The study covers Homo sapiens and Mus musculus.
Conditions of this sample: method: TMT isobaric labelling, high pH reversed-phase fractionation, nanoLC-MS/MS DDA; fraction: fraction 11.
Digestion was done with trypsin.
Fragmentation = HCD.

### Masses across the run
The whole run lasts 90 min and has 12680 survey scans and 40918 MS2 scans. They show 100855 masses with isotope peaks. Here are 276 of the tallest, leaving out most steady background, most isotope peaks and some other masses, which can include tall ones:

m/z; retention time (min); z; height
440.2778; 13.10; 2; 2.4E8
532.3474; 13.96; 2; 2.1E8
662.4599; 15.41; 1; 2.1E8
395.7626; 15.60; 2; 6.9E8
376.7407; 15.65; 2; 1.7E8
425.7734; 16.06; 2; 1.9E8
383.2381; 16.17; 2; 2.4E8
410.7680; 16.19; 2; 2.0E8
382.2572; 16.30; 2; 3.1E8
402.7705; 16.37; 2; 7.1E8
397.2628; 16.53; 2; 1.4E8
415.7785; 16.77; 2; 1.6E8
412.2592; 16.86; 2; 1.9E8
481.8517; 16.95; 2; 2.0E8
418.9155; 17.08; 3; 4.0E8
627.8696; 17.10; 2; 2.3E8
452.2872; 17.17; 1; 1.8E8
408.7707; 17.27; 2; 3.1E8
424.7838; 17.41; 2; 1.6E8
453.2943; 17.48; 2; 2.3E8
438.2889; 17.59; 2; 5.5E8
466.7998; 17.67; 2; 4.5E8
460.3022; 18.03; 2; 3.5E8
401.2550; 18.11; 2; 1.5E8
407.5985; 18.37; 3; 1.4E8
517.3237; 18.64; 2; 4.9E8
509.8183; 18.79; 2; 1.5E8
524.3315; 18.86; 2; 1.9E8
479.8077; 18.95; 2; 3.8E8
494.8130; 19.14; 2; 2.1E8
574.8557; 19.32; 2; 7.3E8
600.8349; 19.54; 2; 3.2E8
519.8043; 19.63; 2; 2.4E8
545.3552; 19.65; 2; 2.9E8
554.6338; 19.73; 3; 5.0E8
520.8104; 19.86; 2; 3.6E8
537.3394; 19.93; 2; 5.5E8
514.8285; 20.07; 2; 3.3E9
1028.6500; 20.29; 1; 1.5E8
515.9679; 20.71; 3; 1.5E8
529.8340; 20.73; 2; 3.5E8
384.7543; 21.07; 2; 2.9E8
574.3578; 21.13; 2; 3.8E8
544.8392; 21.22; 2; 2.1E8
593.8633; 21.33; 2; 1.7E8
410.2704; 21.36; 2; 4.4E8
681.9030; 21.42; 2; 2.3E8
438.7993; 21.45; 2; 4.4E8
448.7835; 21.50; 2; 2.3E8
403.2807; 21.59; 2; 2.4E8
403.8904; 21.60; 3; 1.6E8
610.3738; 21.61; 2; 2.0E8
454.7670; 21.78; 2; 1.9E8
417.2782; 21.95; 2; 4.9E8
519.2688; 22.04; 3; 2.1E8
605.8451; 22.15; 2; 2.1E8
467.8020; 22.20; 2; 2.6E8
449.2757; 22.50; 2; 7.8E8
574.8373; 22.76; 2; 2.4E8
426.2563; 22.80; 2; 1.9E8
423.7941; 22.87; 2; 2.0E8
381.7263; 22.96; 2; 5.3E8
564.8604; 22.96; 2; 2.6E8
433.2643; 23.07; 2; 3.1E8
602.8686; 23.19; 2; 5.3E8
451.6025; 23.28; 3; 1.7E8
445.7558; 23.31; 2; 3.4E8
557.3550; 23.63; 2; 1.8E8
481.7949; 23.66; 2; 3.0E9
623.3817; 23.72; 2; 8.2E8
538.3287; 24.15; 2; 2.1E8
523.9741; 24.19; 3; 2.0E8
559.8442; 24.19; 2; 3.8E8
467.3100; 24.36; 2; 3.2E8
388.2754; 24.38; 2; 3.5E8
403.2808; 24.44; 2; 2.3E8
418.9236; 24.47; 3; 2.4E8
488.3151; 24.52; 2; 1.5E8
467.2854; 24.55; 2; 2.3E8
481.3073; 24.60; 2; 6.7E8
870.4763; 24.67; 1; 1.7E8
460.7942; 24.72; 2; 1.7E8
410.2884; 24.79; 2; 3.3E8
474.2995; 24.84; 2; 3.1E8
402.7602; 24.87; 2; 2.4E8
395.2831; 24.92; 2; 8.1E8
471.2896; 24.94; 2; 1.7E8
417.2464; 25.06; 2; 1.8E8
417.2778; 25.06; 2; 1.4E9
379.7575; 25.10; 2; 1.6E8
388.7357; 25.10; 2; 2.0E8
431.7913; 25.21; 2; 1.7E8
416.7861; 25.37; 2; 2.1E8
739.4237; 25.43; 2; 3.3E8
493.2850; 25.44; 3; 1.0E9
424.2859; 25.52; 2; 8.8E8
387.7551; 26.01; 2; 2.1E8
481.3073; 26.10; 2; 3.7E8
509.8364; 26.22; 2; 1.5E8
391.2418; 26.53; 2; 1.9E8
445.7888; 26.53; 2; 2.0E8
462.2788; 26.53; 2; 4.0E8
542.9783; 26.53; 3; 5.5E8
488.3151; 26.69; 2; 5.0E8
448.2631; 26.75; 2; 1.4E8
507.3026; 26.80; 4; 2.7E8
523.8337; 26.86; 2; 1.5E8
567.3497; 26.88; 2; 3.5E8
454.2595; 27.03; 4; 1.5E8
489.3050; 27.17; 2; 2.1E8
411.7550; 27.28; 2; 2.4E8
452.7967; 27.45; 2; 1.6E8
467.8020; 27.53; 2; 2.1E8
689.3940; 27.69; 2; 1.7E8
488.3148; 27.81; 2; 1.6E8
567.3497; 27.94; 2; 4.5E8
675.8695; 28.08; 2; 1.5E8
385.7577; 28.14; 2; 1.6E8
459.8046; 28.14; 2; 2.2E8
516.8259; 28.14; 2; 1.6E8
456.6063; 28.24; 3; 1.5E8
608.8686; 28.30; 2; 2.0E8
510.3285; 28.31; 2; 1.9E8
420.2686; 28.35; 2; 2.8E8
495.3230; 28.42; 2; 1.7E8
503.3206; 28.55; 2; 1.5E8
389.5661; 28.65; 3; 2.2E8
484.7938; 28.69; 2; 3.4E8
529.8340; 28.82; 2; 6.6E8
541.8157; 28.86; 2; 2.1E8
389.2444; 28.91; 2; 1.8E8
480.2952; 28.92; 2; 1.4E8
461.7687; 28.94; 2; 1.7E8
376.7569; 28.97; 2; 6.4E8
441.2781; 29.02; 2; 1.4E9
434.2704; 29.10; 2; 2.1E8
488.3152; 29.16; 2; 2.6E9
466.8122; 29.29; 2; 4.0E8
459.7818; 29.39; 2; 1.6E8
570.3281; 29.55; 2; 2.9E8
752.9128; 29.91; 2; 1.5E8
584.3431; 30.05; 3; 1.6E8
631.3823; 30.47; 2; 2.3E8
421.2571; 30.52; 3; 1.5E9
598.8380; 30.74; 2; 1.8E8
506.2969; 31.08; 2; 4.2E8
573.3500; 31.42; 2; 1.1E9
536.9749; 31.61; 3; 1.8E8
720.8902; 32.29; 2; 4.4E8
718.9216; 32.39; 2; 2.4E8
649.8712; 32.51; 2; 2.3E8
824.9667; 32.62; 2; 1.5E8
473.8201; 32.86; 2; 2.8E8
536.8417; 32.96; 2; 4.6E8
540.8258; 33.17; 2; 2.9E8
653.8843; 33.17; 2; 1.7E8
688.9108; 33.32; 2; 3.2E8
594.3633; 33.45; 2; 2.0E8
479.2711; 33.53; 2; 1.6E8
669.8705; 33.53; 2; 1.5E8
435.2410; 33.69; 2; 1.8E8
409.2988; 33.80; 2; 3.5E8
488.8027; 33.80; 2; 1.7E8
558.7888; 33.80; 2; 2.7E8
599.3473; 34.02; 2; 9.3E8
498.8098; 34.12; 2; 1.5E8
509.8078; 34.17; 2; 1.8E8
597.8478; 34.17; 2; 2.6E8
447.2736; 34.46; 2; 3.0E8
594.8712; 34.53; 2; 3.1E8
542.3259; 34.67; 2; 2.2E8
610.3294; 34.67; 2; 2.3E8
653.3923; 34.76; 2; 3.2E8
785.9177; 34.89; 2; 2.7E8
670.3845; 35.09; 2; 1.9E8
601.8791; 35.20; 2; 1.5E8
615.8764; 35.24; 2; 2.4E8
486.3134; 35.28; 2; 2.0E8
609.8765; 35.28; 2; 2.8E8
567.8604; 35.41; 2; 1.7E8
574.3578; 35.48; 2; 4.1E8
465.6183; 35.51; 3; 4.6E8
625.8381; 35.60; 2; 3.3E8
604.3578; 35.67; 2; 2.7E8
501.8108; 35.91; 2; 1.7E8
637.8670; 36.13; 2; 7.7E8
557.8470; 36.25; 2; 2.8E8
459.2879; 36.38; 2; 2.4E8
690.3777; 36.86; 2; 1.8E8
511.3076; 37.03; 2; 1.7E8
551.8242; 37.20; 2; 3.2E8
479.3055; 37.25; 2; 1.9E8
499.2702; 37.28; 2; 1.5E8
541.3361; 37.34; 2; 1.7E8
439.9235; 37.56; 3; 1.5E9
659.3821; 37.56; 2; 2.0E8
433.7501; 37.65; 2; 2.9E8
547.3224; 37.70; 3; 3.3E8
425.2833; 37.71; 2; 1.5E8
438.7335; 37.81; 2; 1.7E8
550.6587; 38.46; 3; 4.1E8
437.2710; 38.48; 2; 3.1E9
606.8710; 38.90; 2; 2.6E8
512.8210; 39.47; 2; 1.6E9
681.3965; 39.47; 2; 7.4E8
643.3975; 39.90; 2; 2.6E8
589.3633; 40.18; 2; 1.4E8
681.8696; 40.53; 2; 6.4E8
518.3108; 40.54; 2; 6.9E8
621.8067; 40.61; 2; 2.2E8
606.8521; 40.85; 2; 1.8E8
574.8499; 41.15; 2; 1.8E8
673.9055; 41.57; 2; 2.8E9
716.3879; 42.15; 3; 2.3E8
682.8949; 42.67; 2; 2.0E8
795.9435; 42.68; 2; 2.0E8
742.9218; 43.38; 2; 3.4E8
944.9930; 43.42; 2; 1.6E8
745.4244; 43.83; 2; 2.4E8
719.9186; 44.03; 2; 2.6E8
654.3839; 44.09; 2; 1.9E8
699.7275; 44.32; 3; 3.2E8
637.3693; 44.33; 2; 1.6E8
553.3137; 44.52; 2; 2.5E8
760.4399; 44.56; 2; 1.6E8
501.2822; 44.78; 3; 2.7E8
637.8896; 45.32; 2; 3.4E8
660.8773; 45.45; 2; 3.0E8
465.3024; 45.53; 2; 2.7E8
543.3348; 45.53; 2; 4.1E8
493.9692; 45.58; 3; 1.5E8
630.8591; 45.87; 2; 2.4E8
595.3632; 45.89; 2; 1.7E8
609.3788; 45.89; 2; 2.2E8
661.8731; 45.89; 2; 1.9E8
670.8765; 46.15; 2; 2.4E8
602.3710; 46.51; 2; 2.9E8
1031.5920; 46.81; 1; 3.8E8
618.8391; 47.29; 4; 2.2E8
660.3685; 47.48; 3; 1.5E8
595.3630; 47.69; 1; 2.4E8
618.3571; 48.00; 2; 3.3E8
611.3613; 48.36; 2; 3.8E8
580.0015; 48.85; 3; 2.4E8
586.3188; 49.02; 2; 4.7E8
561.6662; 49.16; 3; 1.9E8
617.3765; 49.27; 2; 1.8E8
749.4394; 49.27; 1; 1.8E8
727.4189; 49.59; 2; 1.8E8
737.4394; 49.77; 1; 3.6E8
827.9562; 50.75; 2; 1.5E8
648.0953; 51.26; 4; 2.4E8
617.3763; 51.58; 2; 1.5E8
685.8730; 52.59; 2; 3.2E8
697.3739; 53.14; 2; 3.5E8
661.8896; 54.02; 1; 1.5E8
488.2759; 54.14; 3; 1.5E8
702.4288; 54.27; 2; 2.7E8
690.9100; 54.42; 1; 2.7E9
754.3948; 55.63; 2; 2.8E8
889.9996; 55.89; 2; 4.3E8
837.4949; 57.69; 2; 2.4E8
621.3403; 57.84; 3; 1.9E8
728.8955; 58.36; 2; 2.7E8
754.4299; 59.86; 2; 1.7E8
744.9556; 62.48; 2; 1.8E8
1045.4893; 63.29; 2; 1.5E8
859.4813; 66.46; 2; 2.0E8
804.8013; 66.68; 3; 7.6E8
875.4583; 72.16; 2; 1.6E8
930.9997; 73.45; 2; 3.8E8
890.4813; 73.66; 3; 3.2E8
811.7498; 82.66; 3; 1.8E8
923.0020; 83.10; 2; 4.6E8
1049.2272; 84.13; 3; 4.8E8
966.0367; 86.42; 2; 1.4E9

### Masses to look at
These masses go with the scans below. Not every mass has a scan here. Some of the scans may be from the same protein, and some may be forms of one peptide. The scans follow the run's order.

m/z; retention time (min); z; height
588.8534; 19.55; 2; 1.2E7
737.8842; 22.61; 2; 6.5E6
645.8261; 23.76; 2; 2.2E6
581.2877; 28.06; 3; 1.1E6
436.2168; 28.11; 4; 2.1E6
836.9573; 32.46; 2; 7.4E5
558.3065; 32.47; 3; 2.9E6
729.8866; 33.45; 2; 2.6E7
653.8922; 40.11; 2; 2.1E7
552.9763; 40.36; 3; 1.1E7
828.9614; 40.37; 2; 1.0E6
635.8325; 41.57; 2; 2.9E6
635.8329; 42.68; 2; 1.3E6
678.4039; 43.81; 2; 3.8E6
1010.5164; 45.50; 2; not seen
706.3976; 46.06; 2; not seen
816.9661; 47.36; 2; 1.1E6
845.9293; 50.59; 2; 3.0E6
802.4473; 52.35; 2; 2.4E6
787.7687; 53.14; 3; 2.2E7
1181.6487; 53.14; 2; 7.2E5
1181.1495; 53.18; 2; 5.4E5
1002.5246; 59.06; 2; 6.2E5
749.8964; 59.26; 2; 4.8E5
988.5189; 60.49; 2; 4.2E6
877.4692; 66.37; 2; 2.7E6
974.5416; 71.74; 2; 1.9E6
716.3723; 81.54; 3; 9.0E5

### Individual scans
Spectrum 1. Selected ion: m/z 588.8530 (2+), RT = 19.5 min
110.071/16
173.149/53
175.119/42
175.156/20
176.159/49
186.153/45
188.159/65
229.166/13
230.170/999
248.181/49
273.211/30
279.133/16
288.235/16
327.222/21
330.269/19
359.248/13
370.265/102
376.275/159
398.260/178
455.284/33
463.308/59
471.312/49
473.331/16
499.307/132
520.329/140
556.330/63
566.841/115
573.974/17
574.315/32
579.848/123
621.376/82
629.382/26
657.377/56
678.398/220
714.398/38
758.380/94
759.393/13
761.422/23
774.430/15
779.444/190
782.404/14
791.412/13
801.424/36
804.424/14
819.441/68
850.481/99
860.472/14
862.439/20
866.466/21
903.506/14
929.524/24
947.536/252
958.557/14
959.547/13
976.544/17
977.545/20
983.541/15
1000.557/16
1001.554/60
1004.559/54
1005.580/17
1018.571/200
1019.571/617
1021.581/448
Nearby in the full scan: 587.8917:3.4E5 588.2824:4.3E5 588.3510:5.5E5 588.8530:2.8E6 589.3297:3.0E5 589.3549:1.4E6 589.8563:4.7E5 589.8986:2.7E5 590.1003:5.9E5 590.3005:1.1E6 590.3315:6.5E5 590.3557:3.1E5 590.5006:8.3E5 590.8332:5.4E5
Marked peaks: {"y1+": 376.275, "y2+": 463.308, "y3+": 520.329, "y4+": 621.376, "y5+": 678.398, "y6+": 779.444, "y7+": 850.481, "b1+": 327.222, "b2+": 398.260, "b3+": 499.307, "b4+": 556.330, "b5+": 657.377, "b6+": 714.398, "b7+": 801.424, "y1-NH3+": 359.248, "a2+": 370.265, "a3+": 471.312, "a5+": 629.382, "prec-H2O++": 579.848, "cleaved tag": 230.170}
Interpretation: [TMT6plex]-PATGTGSK[TMT6plex]
Assignment confidence: 0.99
Competing matches: none found

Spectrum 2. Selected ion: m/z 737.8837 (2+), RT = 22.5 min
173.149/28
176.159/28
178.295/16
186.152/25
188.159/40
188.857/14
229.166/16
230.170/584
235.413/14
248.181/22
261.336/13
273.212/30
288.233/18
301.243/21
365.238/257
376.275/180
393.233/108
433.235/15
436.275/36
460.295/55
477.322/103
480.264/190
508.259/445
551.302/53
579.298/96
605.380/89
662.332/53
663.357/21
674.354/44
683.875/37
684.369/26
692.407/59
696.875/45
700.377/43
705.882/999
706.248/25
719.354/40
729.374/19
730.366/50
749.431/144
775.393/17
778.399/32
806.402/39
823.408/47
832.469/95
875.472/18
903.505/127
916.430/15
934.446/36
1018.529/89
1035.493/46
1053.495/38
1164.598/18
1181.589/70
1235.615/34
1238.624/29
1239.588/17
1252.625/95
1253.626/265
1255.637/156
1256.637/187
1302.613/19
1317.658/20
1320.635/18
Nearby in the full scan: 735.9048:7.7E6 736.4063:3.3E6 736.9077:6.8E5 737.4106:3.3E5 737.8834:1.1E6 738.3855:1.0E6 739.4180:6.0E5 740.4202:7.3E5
Marked peaks: {"y1+": 376.275, "y2+": 477.322, "y3+": 605.380, "y4+": 692.407, "y5+": 749.431, "b1+": 393.233, "b2+": 508.259, "b3+": 579.298, "y2-NH3+": 460.295, "y6-CH4SO+": 832.469, "y7-CH4SO+": 903.505, "y8-CH4SO+": 1018.529, "b4-CH4SO+": 662.332, "b5-CH4SO+": 719.354, "b7-CH4SO+": 934.446, "b8-CH4SO+": 1035.493, "a1+": 365.238, "a2+": 480.264, "a3+": 551.302, "prec-CH4SO++": 705.882, "prec-NH3++": 729.374, "cleaved tag": 230.170}
Interpretation: [TMT6plex]-YDAM[Oxidation]GSQTK[TMT6plex]
Assignment confidence: 0.99
Competing matches: none found

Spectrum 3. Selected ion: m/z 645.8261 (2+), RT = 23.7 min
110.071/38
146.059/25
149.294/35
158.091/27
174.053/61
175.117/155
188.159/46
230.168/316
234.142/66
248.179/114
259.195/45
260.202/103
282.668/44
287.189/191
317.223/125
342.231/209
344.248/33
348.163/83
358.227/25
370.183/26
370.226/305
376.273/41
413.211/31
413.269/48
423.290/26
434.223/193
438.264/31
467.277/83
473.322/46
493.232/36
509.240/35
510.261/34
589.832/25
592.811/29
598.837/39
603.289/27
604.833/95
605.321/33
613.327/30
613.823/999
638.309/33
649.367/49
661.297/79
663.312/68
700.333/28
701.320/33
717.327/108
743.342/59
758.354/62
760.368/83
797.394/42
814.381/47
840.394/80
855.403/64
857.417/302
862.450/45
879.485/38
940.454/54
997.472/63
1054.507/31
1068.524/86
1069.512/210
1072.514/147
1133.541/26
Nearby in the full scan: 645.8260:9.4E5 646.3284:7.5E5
Marked peaks: {"y1+": 175.117, "y5+": 663.312, "y6+": 760.368, "y7+": 857.417, "b1+": 287.189, "b2+": 434.223, "y1-NH3+": 158.091, "y2-NH3+": 348.163, "y6-NH3+": 743.342, "y7-NH3+": 840.394, "y8-CH4SO+": 940.454, "b2-CH4SO+": 370.226, "b3-CH4SO+": 467.277, "b7-CH4SO+": 862.450, "a1+": 259.195, "prec-CH4SO++": 613.823, "int. PPPSN": 493.232, "cleaved tag": 230.168}
Interpretation: [TMT6plex]-GM[Oxidation]PPPSNW[Trp->Kynurenin]R
Assignment confidence: 0.90
Competing matches: none found

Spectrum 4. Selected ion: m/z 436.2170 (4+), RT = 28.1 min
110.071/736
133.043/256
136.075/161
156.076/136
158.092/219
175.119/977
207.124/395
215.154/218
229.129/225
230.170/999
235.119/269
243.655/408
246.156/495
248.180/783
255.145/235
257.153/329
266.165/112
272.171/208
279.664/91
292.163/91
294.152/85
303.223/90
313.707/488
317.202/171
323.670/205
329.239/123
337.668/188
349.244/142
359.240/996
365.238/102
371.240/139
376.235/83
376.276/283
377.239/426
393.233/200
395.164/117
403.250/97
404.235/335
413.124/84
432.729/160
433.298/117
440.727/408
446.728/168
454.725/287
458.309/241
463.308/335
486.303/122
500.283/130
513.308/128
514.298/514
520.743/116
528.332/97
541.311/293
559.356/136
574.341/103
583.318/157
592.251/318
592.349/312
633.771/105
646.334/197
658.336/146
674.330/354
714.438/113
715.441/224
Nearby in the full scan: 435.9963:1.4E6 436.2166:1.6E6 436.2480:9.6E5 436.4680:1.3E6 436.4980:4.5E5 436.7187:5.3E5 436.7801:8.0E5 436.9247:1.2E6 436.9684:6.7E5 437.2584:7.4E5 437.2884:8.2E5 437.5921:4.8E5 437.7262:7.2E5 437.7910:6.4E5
Marked peaks: {"y1+": 175.119, "y2+": 246.156, "y3+": 359.240, "y4+": 458.309, "y5+": 559.356, "b1+": 377.239, "b2+": 514.298, "b3+": 674.330, "b3++": 337.668, "b5++": 454.725, "b7++": 592.251, "y1-NH3+": 158.092, "y2-NH3+": 229.129, "b8-H2O++": 633.771, "a1+": 349.244, "a2+": 486.303, "a3+": 646.334, "int. PH-CO": 207.124, "int. PH": 235.119, "int. HC[Carbamidomethyl]D": 413.124, "imm H": 110.071, "imm C(cam)": 133.043, "cleaved tag": 230.170}
Interpretation: [TMT6plex]-FHC[Carbamidomethyl]PHC[Carbamidomethyl]DTVIAR
Assignment confidence: 0.99
Competing matches: none found

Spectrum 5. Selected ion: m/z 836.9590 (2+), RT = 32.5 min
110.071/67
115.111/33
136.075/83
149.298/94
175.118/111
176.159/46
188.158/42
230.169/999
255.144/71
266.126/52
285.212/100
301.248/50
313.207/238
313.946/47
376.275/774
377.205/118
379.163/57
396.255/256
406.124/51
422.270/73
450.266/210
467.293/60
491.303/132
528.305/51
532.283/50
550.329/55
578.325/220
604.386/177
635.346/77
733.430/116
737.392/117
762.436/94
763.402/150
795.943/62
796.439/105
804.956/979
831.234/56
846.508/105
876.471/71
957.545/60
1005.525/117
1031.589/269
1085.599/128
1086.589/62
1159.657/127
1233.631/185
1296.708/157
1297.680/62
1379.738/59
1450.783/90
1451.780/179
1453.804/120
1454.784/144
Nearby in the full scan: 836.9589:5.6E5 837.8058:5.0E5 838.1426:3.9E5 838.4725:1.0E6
Marked peaks: {"y1+": 376.275, "y2+": 491.303, "y3+": 604.386, "y4+": 733.430, "y5+": 846.508, "y7+": 1031.589, "y8+": 1159.657, "y9+": 1296.708, "b1+": 377.205, "y6-NH3+": 957.545, "b2-CH4SO+": 450.266, "b3-CH4SO+": 578.325, "b4-CH4SO+": 635.346, "b5-CH4SO+": 763.402, "b7-CH4SO+": 1005.525, "prec-CH4SO++": 804.956, "imm H": 110.071, "cleaved tag": 230.169}
Interpretation: [TMT6plex]-M[Oxidation]HQGQLEIDK[TMT6plex]
Assignment confidence: 0.99
Competing matches: none found

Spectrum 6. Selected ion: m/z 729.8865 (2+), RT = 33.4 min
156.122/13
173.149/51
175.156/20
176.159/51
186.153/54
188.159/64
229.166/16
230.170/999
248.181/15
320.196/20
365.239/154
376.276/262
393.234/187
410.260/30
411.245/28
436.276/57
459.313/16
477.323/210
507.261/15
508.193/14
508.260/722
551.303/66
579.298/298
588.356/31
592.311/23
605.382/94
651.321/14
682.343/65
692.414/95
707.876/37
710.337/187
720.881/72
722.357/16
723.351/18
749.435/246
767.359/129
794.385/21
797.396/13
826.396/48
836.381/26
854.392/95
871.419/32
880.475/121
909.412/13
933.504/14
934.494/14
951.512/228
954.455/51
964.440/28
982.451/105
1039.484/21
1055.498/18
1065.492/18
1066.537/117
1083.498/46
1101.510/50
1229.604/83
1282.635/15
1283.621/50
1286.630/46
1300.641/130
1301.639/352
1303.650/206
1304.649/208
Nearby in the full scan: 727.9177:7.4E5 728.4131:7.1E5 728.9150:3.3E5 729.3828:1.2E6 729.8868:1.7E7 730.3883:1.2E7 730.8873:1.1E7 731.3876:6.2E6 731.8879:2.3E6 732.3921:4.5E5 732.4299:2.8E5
Compared with scan 2, the neutral mass is about 15.99 Da lighter. Shared peaks include that scan's b1+, b2+, b3+, y1+, y2+, y3+, y4+ and y5+.
Marked peaks: {"y1+": 376.276, "y2+": 477.323, "y3+": 605.382, "y4+": 692.414, "y5+": 749.435, "y6+": 880.475, "y7+": 951.512, "y8+": 1066.537, "b1+": 393.234, "b2+": 508.260, "b3+": 579.298, "b4+": 710.337, "b5+": 767.359, "b6+": 854.392, "b7+": 982.451, "b8+": 1083.498, "y2-H2O+": 459.313, "y3-NH3+": 588.356, "y7-H2O+": 933.504, "y7-NH3+": 934.494, "b6-H2O+": 836.381, "b7-H2O+": 964.440, "b8-H2O+": 1065.492, "a1+": 365.239, "a3+": 551.303, "a4+": 682.343, "a6+": 826.396, "a7+": 954.455, "a8+": 1055.498, "prec-H2O++": 720.881, "cleaved tag": 230.170}
Interpretation: [TMT6plex]-YDAMGSQTK[TMT6plex]
Assignment confidence: 0.99
Competing matches: none found

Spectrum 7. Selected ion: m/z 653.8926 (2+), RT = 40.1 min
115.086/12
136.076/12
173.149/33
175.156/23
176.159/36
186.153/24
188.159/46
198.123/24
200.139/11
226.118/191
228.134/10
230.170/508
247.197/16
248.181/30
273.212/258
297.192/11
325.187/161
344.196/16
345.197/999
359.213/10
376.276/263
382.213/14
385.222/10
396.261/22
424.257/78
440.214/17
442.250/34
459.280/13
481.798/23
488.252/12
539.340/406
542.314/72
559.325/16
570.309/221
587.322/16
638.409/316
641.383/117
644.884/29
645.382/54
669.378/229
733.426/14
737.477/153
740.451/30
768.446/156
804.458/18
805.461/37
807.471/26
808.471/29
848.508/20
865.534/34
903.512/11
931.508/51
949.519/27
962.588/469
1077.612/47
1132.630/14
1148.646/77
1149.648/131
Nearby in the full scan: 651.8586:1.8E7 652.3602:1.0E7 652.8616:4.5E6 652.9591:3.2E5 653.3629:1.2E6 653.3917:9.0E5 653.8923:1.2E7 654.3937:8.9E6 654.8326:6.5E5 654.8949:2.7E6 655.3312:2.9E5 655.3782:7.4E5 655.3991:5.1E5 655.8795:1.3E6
Marked peaks: {"y1+": 376.276, "y2+": 539.340, "y3+": 638.409, "y4+": 737.477, "y5+": 865.534, "y6+": 962.588, "y6++": 481.798, "b1+": 345.197, "b2+": 442.250, "b3+": 570.309, "b4+": 669.378, "b5+": 768.446, "b6+": 931.508, "y5-NH3+": 848.508, "a3+": 542.314, "a4+": 641.383, "a5+": 740.451, "a6+": 903.512, "prec-H2O++": 644.884, "prec-NH3++": 645.382, "int. PQ-CO": 198.123, "int. QV-CO": 200.139, "int. PQ": 226.118, "int. QV": 228.134, "int. PQV": 325.187, "int. PQVV": 424.257, "int. PQVVY": 587.322, "imm Y": 136.076, "cleaved tag": 230.170}
Interpretation: [TMT6plex]-DPQVVYK[TMT6plex]
Assignment confidence: 0.99
Competing matches: none found

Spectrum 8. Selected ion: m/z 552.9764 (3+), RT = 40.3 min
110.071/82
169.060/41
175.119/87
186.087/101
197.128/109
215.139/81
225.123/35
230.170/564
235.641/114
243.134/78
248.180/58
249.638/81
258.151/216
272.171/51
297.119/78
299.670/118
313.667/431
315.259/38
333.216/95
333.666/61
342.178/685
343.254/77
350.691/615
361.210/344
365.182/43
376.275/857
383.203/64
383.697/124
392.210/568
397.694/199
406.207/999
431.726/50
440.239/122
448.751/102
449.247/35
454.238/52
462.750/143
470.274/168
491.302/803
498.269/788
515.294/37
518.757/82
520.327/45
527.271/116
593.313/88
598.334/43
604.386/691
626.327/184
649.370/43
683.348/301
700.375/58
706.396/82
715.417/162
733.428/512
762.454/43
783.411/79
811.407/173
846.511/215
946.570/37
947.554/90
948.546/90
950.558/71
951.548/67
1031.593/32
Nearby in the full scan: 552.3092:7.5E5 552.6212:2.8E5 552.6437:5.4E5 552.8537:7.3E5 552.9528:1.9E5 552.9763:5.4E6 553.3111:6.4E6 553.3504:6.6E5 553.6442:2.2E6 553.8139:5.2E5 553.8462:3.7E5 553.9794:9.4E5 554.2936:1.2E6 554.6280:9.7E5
Compared with scan 5, this peptide measures about 16.00 Da lighter. The peaks in common include that scan's y1+, y2+, y3+, y4+, y5+ and y7+. Shifted by that mass: that scan's b1+ to 361.210.
Marked peaks: {"y1+": 376.275, "y2+": 491.302, "y3+": 604.386, "y4+": 733.428, "y5+": 846.511, "y7+": 1031.593, "b1+": 361.210, "b2+": 498.269, "b2++": 249.638, "b3+": 626.327, "b3++": 313.667, "b4+": 683.348, "b4++": 342.178, "b5+": 811.407, "b5++": 406.207, "b6++": 462.750, "b7++": 527.271, "y4-H2O+": 715.417, "b4-NH3++": 333.666, "b5-NH3++": 397.694, "b6-NH3++": 454.238, "b7-NH3++": 518.757, "a1+": 333.216, "a2+": 470.274, "a3+": 598.334, "a5+": 783.411, "int. QG": 186.087, "int. LE-CO": 215.139, "int. LE-H2O": 225.123, "int. LE": 243.134, "imm H": 110.071, "cleaved tag": 230.170}
Interpretation: [TMT6plex]-MHQGQLEIDK[TMT6plex]
Assignment confidence: 0.99
Competing matches: none found

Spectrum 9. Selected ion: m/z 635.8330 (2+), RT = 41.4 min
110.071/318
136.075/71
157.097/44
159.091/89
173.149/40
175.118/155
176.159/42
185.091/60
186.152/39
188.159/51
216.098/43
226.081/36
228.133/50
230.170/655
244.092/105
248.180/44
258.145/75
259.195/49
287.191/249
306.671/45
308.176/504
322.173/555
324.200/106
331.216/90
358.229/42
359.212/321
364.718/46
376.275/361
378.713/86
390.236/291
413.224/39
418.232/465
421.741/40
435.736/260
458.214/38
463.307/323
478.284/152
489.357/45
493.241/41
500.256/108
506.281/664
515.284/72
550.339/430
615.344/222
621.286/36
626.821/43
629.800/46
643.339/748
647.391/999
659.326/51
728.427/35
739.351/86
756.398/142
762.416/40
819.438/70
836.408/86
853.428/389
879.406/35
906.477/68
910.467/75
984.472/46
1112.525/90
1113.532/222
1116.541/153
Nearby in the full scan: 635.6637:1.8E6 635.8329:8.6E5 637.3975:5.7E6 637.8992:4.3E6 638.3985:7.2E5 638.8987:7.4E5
Marked peaks: {"y1+": 175.118, "y5+": 659.326, "y7+": 853.428, "y8+": 984.472, "b1+": 287.191, "b2+": 418.232, "b3+": 515.284, "b7+": 910.467, "y3-NH3+": 458.214, "y6-NH3+": 739.351, "y7-NH3+": 836.408, "a1+": 259.195, "a2+": 390.236, "prec-H2O++": 626.821, "imm W": 159.091, "cleaved tag": 230.170}
Interpretation: [TMT6plex]-GMPPPSNWR
Assignment confidence: 0.99
Competing matches: none found

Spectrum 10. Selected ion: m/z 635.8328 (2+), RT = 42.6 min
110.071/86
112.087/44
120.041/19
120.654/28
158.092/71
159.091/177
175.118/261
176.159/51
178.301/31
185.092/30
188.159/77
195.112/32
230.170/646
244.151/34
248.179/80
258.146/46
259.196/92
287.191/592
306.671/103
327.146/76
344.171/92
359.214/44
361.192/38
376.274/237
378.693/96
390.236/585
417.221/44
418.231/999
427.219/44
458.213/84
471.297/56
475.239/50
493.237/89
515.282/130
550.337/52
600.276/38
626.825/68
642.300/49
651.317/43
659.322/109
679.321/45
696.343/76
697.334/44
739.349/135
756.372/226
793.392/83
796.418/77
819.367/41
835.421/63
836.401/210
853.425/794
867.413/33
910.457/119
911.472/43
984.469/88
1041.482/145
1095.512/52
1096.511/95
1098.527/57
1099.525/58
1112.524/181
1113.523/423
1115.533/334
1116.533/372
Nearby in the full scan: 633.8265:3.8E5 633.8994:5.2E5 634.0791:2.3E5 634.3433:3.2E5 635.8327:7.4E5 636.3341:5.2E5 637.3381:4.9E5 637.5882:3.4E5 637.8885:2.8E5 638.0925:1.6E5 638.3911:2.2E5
Same precursor as scan 9. The peaks in common include that scan's b1+, b2+, b3+, b7+, y1+, y5+, y7+ and y8+.
Marked peaks: {"y1+": 175.118, "y2+": 361.192, "y3+": 475.239, "y5+": 659.322, "y6+": 756.372, "y6++": 378.693, "y7+": 853.425, "y7++": 427.219, "y8+": 984.469, "b1+": 287.191, "b2+": 418.231, "b3+": 515.282, "b6+": 796.418, "b7+": 910.457, "y1-NH3+": 158.092, "y2-NH3+": 344.171, "y3-NH3+": 458.213, "y5-NH3+": 642.300, "y6-NH3+": 739.349, "y7-H2O+": 835.421, "y7-NH3+": 836.401, "a1+": 259.196, "a2+": 390.236, "prec-H2O++": 626.825, "int. PS": 185.092, "int. PP": 195.112, "int. PPPSN": 493.237, "int. PPPSNW": 679.321, "imm R-NH3": 112.087, "imm W": 159.091, "cleaved tag": 230.170}
Interpretation: [TMT6plex]-GMPPPSNWR
Assignment confidence: 0.99
Competing matches: none found

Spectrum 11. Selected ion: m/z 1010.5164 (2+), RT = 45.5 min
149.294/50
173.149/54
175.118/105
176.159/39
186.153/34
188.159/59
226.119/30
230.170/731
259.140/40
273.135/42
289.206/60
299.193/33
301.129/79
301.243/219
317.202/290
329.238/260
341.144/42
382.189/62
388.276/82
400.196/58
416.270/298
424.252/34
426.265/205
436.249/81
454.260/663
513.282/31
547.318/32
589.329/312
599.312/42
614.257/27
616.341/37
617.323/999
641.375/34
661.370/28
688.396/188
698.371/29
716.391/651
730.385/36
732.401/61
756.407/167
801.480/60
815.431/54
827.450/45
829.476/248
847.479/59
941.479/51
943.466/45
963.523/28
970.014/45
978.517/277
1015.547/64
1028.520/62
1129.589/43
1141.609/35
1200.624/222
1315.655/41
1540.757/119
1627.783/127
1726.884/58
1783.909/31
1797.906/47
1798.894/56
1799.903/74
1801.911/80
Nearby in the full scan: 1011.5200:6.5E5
Marked peaks: {"y1+": 175.118, "y5+": 547.318, "y6+": 661.370, "y7+": 732.401, "b1+": 329.238, "b2+": 416.270, "b4+": 641.375, "b5+": 756.407, "b6+": 827.450, "b7+": 941.479, "b8+": 1028.520, "b9+": 1141.609, "y2-NH3+": 259.140, "y8-CH4SO+": 815.431, "y10-CH4SO+": 1015.547, "y11-CH4SO+": 1129.589, "y12-CH4SO+": 1200.624, "y13-CH4SO+": 1315.655, "b15-H2O+": 1726.884, "a1+": 301.243, "a2+": 388.276, "prec-CH4SO++": 978.517, "cleaved tag": 230.170}
Interpretation: [TMT6plex]-VSPQDANSLM[Oxidation]ANGTLTR
Assignment confidence: 0.99
Competing matches: none found

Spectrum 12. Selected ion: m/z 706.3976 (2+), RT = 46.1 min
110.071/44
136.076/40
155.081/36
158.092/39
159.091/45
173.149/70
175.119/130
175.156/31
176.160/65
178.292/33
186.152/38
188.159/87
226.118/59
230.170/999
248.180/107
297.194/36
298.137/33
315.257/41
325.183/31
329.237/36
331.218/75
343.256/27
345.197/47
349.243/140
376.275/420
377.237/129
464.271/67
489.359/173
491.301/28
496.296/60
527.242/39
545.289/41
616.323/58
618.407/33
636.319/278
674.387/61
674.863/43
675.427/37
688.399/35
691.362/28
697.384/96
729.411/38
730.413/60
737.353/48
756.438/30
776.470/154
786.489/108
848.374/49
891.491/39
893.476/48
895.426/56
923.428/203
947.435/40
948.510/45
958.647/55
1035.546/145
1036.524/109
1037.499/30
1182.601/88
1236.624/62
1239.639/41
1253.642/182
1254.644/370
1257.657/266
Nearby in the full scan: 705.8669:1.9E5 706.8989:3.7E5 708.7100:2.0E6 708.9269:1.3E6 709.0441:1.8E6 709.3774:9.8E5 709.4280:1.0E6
Marked peaks: {"y1+": 376.275, "y2+": 489.359, "y3+": 618.407, "y4+": 675.427, "y5+": 776.470, "y6+": 891.491, "y7+": 948.510, "y8+": 1035.546, "b1+": 377.237, "b2+": 464.271, "b4+": 636.319, "b5+": 737.353, "b7+": 923.428, "b8+": 1036.524, "a1+": 349.243, "prec-H2O++": 697.384, "cleaved tag": 230.170}
Interpretation: [TMT6plex]-FSGDTGEIK[TMT6plex]
Assignment confidence: 0.99
Competing matches: none found

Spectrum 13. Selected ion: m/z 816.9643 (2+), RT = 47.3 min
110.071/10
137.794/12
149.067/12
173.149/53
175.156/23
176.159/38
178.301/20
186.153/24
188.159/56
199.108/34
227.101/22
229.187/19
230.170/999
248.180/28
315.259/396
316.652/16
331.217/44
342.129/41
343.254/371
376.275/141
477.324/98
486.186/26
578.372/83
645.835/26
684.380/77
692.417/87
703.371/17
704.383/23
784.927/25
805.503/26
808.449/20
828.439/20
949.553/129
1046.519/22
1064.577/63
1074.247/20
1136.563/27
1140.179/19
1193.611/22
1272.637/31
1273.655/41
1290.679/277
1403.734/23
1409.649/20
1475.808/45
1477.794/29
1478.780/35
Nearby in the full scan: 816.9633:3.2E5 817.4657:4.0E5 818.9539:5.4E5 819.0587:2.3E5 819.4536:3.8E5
Marked peaks: {"y1+": 376.275, "y2+": 477.324, "y3+": 578.372, "y4+": 692.417, "y5+": 805.503, "y7+": 949.553, "y8+": 1064.577, "y9+": 1193.611, "y10+": 1290.679, "y10++": 645.835, "b1+": 343.254, "b4+": 684.380, "b6+": 828.439, "y10-NH3+": 1273.655, "a1+": 315.259, "prec-NH3++": 808.449, "int. PE-CO": 199.108, "int. PE": 227.101, "int. PED": 342.129, "int. PEDGS": 486.186, "cleaved tag": 230.170}
Interpretation: [TMT6plex]-IPEDGSLNTTK[TMT6plex]
Assignment confidence: 0.99
Competing matches: none found

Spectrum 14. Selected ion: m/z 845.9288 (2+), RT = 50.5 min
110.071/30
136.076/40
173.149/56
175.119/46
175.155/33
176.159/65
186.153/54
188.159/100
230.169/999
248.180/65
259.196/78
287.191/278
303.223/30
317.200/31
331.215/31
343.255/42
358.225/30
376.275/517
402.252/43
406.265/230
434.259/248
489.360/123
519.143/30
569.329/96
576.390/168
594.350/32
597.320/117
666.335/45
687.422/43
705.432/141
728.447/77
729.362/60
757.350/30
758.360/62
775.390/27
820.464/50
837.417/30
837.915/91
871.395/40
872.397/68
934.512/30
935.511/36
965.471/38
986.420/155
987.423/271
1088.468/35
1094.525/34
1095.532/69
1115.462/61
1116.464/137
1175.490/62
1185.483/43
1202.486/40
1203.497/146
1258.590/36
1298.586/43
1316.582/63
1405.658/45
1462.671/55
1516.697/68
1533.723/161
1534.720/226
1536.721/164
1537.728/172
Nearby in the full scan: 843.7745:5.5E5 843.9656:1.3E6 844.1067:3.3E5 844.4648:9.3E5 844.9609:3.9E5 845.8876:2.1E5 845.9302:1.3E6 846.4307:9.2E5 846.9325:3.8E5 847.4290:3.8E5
Marked peaks: {"y1+": 376.275, "y2+": 489.360, "y3+": 576.390, "y4+": 705.432, "y5+": 820.464, "y7+": 1094.525, "b1+": 287.191, "b2+": 434.259, "b3+": 597.320, "b4+": 757.350, "b5+": 871.395, "b6+": 986.420, "b7+": 1115.462, "b8+": 1202.486, "y4-H2O+": 687.422, "a1+": 259.196, "a2+": 406.265, "a3+": 569.329, "prec-NH3++": 837.417, "imm Y": 136.076, "cleaved tag": 230.169}
Interpretation: [TMT6plex]-GFYC[Carbamidomethyl]NDESIK[TMT6plex]
Assignment confidence: 0.99
Competing matches: none found

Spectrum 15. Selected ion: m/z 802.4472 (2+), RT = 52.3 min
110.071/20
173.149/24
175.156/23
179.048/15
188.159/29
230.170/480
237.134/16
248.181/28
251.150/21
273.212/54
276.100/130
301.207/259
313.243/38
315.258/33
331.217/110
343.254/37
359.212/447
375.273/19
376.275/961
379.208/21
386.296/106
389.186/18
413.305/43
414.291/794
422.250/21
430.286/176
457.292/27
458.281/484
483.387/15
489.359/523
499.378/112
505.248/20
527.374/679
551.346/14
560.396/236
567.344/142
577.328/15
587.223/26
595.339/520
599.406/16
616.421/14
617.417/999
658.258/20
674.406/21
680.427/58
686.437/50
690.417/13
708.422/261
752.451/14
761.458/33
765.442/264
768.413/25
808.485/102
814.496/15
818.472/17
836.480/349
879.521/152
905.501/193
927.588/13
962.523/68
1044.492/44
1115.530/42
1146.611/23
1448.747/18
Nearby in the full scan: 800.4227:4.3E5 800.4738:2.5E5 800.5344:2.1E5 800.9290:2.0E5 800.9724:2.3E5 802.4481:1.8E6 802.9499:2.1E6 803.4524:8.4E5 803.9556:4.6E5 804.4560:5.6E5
Marked peaks: {"y1+": 376.275, "y2+": 489.359, "y3+": 560.396, "y4+": 617.417, "y5+": 768.413, "y9+": 1146.611, "b1+": 359.212, "b2+": 458.281, "b3+": 595.339, "b4+": 708.422, "b5+": 765.442, "b6+": 836.480, "b8+": 1044.492, "b9+": 1115.530, "y4-H2O+": 599.406, "b3-H2O+": 577.328, "b4-H2O+": 690.417, "b6-H2O+": 818.472, "a1+": 331.217, "a2+": 430.286, "a3+": 567.344, "a4+": 680.427, "a6+": 808.485, "int. VH": 237.134, "int. HL": 251.150, "int. HLGA": 379.208, "imm H": 110.071, "cleaved tag": 230.170}
Interpretation: [TMT6plex]-EVHLGAC[Trioxidation]GALK[TMT6plex]
Assignment confidence: 0.90
Competing matches: none found

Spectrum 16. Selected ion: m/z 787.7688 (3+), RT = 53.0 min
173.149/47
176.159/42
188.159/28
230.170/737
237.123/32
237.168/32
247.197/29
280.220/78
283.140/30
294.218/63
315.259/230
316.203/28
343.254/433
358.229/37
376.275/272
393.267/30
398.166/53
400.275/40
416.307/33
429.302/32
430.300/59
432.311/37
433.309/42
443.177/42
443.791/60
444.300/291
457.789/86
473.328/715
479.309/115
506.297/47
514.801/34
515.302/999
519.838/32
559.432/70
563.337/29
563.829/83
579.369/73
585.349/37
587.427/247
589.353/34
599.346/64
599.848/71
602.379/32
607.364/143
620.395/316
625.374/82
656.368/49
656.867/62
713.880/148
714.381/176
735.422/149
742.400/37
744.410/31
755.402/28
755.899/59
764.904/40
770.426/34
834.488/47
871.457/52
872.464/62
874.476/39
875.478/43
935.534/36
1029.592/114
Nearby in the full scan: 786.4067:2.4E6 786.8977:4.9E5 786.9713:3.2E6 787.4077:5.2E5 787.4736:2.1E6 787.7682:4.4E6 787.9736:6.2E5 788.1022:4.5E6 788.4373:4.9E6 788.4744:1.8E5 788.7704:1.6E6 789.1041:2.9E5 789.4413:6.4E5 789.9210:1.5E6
Marked peaks: {"y1+": 376.275, "y2+": 473.328, "y2++": 237.168, "y3+": 620.395, "y4+": 735.422, "y5+": 834.488, "y6+": 935.534, "b1+": 587.427, "b1++": 294.218, "b3++": 393.267, "b4++": 457.789, "b5+": 1029.592, "b5++": 515.302, "b6++": 563.829, "b7++": 599.346, "b8++": 656.368, "b9++": 713.880, "b12++": 871.457, "b5-H2O++": 506.297, "b10-H2O++": 755.402, "b10-NH3++": 755.899, "a1+": 559.432, "int. PAN": 283.140, "int. DPAN": 398.166, "int. PTED": 443.177, "cleaved tag": 230.170, "b7++ isotope": 599.848, "b8++ isotope": 656.867, "b9++ isotope": 714.381}
Interpretation: [TMT6plex]-K[TMT6plex]PTEDPANDTVDFPK[TMT6plex]
Assignment confidence: 0.99
Competing matches: none found

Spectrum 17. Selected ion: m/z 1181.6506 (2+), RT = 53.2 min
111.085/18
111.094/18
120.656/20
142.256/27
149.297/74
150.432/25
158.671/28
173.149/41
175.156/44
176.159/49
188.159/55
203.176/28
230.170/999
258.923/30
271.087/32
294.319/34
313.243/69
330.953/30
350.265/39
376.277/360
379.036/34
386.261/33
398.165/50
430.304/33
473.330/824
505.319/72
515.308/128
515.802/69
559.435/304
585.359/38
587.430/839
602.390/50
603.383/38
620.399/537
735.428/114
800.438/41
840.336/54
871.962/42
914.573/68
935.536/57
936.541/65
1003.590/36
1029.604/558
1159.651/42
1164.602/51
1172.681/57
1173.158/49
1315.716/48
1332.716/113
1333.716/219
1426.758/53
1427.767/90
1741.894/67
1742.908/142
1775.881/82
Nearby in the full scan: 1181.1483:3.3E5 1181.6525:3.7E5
Marked peaks: {"y1+": 376.277, "y2+": 473.330, "y3+": 620.399, "y4+": 735.428, "y6+": 935.536, "y8+": 1164.602, "y10+": 1332.716, "b1+": 587.430, "b4+": 914.573, "b5+": 1029.604, "b9+": 1426.758, "b12+": 1741.894, "y3-H2O+": 602.390, "a1+": 559.435, "int. DPAN": 398.165, "cleaved tag": 230.170, "y6+ isotope": 936.541, "y10+ isotope": 1333.716, "b9+ isotope": 1427.767, "b12+ isotope": 1742.908}
Interpretation: [TMT6plex]-K[TMT6plex]PTEDPANDTVDFPK[TMT6plex] selected as M+1
Assignment confidence: 0.99
Competing matches: none found

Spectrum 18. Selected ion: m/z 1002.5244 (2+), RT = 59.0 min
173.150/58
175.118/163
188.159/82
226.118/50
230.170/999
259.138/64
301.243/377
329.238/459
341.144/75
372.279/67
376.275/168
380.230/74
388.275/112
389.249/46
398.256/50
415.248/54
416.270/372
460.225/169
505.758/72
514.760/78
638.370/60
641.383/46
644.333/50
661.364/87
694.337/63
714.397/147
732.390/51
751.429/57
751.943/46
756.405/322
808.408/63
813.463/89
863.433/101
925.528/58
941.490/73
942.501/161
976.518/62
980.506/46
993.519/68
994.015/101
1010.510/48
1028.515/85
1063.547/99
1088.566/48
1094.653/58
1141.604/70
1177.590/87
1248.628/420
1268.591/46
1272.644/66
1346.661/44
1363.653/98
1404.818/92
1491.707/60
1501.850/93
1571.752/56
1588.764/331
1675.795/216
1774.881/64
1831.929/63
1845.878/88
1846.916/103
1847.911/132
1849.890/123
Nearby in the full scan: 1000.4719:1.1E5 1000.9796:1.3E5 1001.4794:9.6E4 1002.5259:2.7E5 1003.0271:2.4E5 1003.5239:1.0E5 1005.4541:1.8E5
Relative to scan 11, this peptide measures about 15.98 Da lighter. Shared peaks include that scan's b4+, b5+, b7+, b8+, b9+, y1+, y6+ and y7+.
Marked peaks: {"y1+": 175.118, "y3+": 389.249, "y6+": 661.364, "y7+": 732.390, "y8+": 863.433, "y9+": 976.518, "y10+": 1063.547, "y11+": 1177.590, "y12+": 1248.628, "y13+": 1363.653, "y14+": 1491.707, "y15+": 1588.764, "y16+": 1675.795, "b1+": 329.238, "b2+": 416.270, "b4+": 641.383, "b5+": 756.405, "b7+": 941.490, "b8+": 1028.515, "b9+": 1141.604, "b10+": 1272.644, "y2-NH3+": 259.138, "y6-NH3+": 644.333, "y15-NH3+": 1571.752, "b2-H2O+": 398.256, "b8-H2O+": 1010.510, "a1+": 301.243, "a2+": 388.275, "prec-H2O++": 993.519, "prec-NH3++": 994.015, "int. PQ": 226.118, "int. PQD": 341.144, "cleaved tag": 230.170}
Interpretation: [TMT6plex]-VSPQDANSLMANGTLTR
Assignment confidence: 0.99
Competing matches: none found

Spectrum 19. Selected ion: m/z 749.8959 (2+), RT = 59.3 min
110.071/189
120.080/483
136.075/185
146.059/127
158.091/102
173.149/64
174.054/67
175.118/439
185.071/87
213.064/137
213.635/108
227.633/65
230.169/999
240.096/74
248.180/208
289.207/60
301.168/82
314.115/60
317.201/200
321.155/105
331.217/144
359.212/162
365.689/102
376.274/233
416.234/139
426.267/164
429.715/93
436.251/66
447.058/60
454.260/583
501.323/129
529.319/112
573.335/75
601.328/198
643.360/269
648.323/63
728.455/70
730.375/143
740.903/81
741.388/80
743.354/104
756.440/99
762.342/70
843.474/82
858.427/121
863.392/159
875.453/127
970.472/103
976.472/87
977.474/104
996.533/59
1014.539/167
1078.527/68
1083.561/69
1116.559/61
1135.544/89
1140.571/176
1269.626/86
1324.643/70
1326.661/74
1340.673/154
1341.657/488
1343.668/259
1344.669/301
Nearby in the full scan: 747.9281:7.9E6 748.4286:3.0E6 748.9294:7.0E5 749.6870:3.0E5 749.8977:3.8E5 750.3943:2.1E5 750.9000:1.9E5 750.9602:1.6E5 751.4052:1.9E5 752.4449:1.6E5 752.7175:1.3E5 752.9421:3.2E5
Marked peaks: {"y1+": 175.118, "y6+": 743.354, "y8+": 970.472, "y9+": 1083.561, "y10+": 1140.571, "b1+": 359.212, "b2+": 416.234, "b3+": 529.319, "b4+": 643.360, "b5+": 756.440, "b6+": 843.474, "b8+": 1014.539, "y1-NH3+": 158.091, "y2-NH3+": 321.155, "b8-H2O+": 996.533, "a1+": 331.217, "a3+": 501.323, "prec-NH3++": 741.388, "imm F": 120.080, "imm Y": 136.075, "cleaved tag": 230.169}
Interpretation: [TMT6plex]-EGINISGNFYR
Assignment confidence: 0.99
Competing matches: none found

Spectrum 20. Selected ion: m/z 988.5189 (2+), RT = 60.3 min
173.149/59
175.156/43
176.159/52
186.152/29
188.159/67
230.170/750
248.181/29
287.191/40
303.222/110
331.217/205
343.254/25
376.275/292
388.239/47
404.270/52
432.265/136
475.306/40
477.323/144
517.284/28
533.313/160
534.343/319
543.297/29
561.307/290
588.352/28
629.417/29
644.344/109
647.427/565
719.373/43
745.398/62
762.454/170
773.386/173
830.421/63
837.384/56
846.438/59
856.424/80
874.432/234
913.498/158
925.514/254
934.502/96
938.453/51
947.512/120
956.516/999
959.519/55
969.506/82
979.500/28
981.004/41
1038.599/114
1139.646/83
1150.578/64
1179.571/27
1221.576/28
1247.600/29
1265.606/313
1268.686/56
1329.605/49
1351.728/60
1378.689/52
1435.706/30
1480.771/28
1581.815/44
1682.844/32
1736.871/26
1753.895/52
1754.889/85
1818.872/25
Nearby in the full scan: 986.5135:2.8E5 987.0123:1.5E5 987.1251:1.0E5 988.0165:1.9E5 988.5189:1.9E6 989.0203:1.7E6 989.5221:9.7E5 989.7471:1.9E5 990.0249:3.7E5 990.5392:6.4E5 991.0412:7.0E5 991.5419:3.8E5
Marked peaks: {"y1+": 376.275, "y2+": 477.323, "y3+": 534.343, "y4+": 647.427, "y5+": 762.454, "y6+": 925.514, "y7+": 1038.599, "y8+": 1139.646, "y9+": 1268.686, "b1+": 331.217, "b2+": 432.265, "b3+": 561.307, "b5+": 837.384, "b9+": 1329.605, "y4-H2O+": 629.417, "y10-CH4SO+": 1351.728, "y11-CH4SO+": 1480.771, "y12-CH4SO+": 1581.815, "b3-H2O+": 543.297, "b4-CH4SO+": 644.344, "b5-CH4SO+": 773.386, "b6-CH4SO+": 874.432, "b8-CH4SO+": 1150.578, "b9-CH4SO+": 1265.606, "b10-CH4SO+": 1378.689, "b11-CH4SO+": 1435.706, "a1+": 303.222, "a2+": 404.270, "a3+": 533.313, "prec-CH4SO++": 956.516, "cleaved tag": 230.170}
Interpretation: [TMT6plex]-TTEM[Oxidation]ETIYDLGTK[TMT6plex]
Assignment confidence: 0.99
Competing matches: none found

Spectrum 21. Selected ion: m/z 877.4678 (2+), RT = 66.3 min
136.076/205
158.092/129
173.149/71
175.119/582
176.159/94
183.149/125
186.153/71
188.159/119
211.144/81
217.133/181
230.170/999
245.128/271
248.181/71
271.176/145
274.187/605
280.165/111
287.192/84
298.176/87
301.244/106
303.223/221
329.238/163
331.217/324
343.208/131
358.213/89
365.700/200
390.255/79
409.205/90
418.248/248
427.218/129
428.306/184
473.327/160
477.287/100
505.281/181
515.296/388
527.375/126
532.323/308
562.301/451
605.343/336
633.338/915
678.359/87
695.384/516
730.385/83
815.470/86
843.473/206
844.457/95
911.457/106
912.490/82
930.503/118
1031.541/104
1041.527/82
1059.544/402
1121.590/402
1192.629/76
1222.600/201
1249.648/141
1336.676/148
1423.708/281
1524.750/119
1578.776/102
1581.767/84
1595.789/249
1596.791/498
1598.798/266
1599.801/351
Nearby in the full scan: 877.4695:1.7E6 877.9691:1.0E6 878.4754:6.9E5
Marked peaks: {"y1+": 175.119, "y4+": 532.323, "y5+": 695.384, "y7+": 911.457, "y9+": 1121.590, "y10+": 1192.629, "y11+": 1249.648, "y12+": 1336.676, "y13+": 1423.708, "b1+": 331.217, "b2+": 418.248, "b3+": 505.281, "b4+": 562.301, "b5+": 633.338, "b6+": 730.385, "b7+": 843.473, "b8+": 930.503, "b9+": 1059.544, "b10+": 1222.600, "y1-NH3+": 158.092, "y2-NH3+": 271.176, "y4-NH3+": 515.296, "y5-NH3+": 678.359, "b8-H2O+": 912.490, "b9-H2O+": 1041.527, "a1+": 303.223, "a2+": 390.255, "a3+": 477.287, "a5+": 605.343, "int. PI-CO": 183.149, "int. PI": 211.144, "int. PF-CO": 217.133, "int. PF": 245.128, "int. PIS-H2O": 280.165, "int. PIS": 298.176, "int. PFI": 358.213, "int. PISE": 427.218, "imm Y": 136.076, "cleaved tag": 230.170}
Interpretation: [TMT6plex]-TSSGAPISEYPFIR
Assignment confidence: 0.99
Competing matches: none found

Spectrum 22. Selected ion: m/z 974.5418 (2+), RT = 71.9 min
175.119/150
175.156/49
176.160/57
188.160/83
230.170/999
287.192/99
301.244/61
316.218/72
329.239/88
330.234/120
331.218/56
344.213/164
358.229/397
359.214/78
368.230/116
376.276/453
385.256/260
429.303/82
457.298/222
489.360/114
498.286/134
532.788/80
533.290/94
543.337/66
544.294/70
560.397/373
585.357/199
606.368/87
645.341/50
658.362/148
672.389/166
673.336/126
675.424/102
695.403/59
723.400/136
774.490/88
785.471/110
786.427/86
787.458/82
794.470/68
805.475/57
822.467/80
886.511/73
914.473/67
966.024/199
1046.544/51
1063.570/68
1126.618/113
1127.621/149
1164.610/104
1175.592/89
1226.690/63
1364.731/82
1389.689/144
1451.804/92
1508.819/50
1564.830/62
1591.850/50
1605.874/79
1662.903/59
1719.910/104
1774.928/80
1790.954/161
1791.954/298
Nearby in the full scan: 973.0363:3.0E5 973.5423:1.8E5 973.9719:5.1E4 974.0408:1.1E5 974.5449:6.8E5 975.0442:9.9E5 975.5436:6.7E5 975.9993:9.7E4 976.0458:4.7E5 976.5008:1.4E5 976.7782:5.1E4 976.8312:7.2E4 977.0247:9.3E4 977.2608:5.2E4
Marked peaks: {"y1+": 175.119, "y3+": 385.256, "y11+": 1126.618, "b1+": 287.192, "b2+": 344.213, "b4+": 498.286, "b6+": 723.400, "b7+": 822.467, "y3-NH3+": 368.230, "a2+": 316.218, "a6+": 695.403, "a7+": 794.470, "prec-NH3++": 966.024, "cleaved tag": 230.170, "y11+ isotope": 1127.621}
Interpretation: [TMT6plex]-GGPGPQVGNALGSLEPLR
Assignment confidence: 0.90
Competing matches: none found
Looks chimeric with: [TMT6plex]-QVQSLTC[Carbamidomethyl]EVDALK[TMT6plex]/2 at m/z 975.04, with y1+ 376.276, b2+ 457.298, y2+ 489.360, y3+ 560.397, b3+ 585.357, b4+ 672.389, y4+ 675.424, y5+ 774.490, b5+ 785.471, b7+ 1046.544, y7+ 1063.570, y8+ 1164.610, b8+ 1175.592, y10+ 1364.731, b10+ 1389.689, y12+ 1591.850

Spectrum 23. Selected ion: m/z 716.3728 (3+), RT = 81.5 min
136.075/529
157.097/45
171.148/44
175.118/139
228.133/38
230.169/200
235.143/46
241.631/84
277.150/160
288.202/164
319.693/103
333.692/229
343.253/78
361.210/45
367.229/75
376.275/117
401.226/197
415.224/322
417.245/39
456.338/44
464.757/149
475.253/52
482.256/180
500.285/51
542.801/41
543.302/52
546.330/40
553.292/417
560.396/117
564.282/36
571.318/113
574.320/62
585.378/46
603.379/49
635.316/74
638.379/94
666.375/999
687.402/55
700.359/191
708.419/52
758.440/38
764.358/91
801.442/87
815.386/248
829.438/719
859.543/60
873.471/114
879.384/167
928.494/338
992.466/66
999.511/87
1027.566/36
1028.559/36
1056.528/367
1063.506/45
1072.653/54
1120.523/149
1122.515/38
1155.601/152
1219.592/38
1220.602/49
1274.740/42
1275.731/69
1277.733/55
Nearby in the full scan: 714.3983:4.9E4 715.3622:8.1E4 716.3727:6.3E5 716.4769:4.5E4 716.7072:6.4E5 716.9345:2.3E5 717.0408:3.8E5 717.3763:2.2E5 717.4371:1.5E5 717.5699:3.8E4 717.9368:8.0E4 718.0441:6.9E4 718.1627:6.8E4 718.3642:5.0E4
Marked peaks: {"y1+": 175.118, "y2+": 288.202, "y3+": 417.245, "y4+": 564.282, "y5+": 635.316, "y6+": 764.358, "y7+": 879.384, "y8+": 992.466, "y9+": 1063.506, "y10+": 1120.523, "y11+": 1219.592, "b1+": 367.229, "b2+": 482.256, "b2++": 241.631, "b3+": 553.292, "b3++": 277.150, "b4+": 666.375, "b4++": 333.692, "b5+": 829.438, "b5++": 415.224, "b6++": 464.757, "b7+": 1027.566, "b8++": 542.801, "y4-CH4SO+": 500.285, "y5-CH4SO+": 571.318, "y6-CH4SO+": 700.359, "y7-CH4SO+": 815.386, "y9-CH4SO+": 999.511, "y10-CH4SO+": 1056.528, "y11-CH4SO+": 1155.601, "a4+": 638.379, "a5+": 801.442, "int. VG": 157.097, "int. VGA": 228.133, "imm Y": 136.075, "cleaved tag": 230.169, "b8++ isotope": 543.302, "y11+ isotope": 1220.602}
Interpretation: [TMT6plex]-HDALYVVGALDEAM[Oxidation]ELR
Assignment confidence: 0.99
Competing matches: none found
Looks chimeric with: [TMT6plex]-MNVLADALK[TMT6plex]/2 at m/z 716.93, with y1+ 376.275, b2+ 475.253, y3+ 560.396, b3+ 574.320, b4+ 687.402, b5+ 758.440, y6+ 859.543, b6+ 873.471, y8+ 1072.653

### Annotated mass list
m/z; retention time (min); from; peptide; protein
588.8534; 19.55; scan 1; [TMT6plex]-PATGTGSK[TMT6plex]; Ruvbl2 (or a close relative)
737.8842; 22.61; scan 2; [TMT6plex]-YDAM[Oxidation]GSQTK[TMT6plex]; Ruvbl2
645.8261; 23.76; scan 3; [TMT6plex]-GM[Oxidation]PPPSNW[Trp->Kynurenin]R; Ctnnd1
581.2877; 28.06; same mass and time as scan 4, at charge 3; [TMT6plex]-FHC[Carbamidomethyl]PHC[Carbamidomethyl]DTVIAR; Ctcf
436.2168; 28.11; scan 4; [TMT6plex]-FHC[Carbamidomethyl]PHC[Carbamidomethyl]DTVIAR; Ctcf
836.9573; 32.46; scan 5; [TMT6plex]-M[Oxidation]HQGQLEIDK[TMT6plex]; Tamm41
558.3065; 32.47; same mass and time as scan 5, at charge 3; [TMT6plex]-M[Oxidation]HQGQLEIDK[TMT6plex]; Tamm41
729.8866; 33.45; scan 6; [TMT6plex]-YDAMGSQTK[TMT6plex]; Ruvbl2
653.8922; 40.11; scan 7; [TMT6plex]-DPQVVYK[TMT6plex]; Tamm41
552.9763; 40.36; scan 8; [TMT6plex]-MHQGQLEIDK[TMT6plex]; Tamm41
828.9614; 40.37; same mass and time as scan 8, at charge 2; [TMT6plex]-MHQGQLEIDK[TMT6plex]; Tamm41
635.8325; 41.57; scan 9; [TMT6plex]-GMPPPSNWR; Ctnnd1
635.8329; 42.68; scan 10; [TMT6plex]-GMPPPSNWR; Ctnnd1
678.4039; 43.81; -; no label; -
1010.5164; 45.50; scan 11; [TMT6plex]-VSPQDANSLM[Oxidation]ANGTLTR; Ctnnd1
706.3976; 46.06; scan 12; [TMT6plex]-FSGDTGEIK[TMT6plex]; Ruvbl2
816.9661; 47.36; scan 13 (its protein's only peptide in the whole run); [TMT6plex]-IPEDGSLNTTK[TMT6plex]; Tgfbr2 (rests on one peptide)
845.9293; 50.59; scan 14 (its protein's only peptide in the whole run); [TMT6plex]-GFYC[Carbamidomethyl]NDESIK[TMT6plex]; Plpp3 (rests on one peptide)
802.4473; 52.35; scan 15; [TMT6plex]-EVHLGAC[Trioxidation]GALK[TMT6plex]; Ctnnd1
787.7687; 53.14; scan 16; [TMT6plex]-K[TMT6plex]PTEDPANDTVDFPK[TMT6plex]; Ctnnd1
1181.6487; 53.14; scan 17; [TMT6plex]-K[TMT6plex]PTEDPANDTVDFPK[TMT6plex] selected as M+1; Ctnnd1
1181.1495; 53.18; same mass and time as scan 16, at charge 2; [TMT6plex]-K[TMT6plex]PTEDPANDTVDFPK[TMT6plex]; Ctnnd1
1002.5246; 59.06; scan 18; [TMT6plex]-VSPQDANSLMANGTLTR; Ctnnd1
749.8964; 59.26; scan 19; [TMT6plex]-EGINISGNFYR; Rpl13a
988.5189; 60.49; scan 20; [TMT6plex]-TTEM[Oxidation]ETIYDLGTK[TMT6plex]; Ruvbl2
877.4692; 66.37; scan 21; [TMT6plex]-TSSGAPISEYPFIR; Dip2c
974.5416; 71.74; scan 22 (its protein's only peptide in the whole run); [TMT6plex]-GGPGPQVGNALGSLEPLR; Actr5 (rests on one peptide)
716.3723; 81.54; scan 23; [TMT6plex]-HDALYVVGALDEAM[Oxidation]ELR; Dip2c

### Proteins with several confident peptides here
- Scans 1, 2, 6, 12 and 20: 4 peptides of RuvB-like 2 (Ruvbl2, Q9WTM5). These scans cover residues 150-157, 165-177, 215-223 and 261-269 of its 463 residues. 1 of the peptides could also come from a close relative.
- Scans 3, 9, 10, 11, 15, 16, 17 and 18: 4 peptides of Catenin delta-1 (Ctnnd1, P30999). These scans cover residues 46-62, 356-364, 423-433 and 634-648 of its 938 residues.
- Scans 5, 7 and 8: 2 peptides of Phosphatidate cytidylyltransferase, mitochondrial (Tamm41, Q3TUH1). These scans cover residues 223-239 of its 337 residues.
- Scans 21 and 23: 2 peptides of Dip2c protein (Dip2c, B7ZMZ7). These scans cover residues 732-745 and 1405-1421 of its 1527 residues.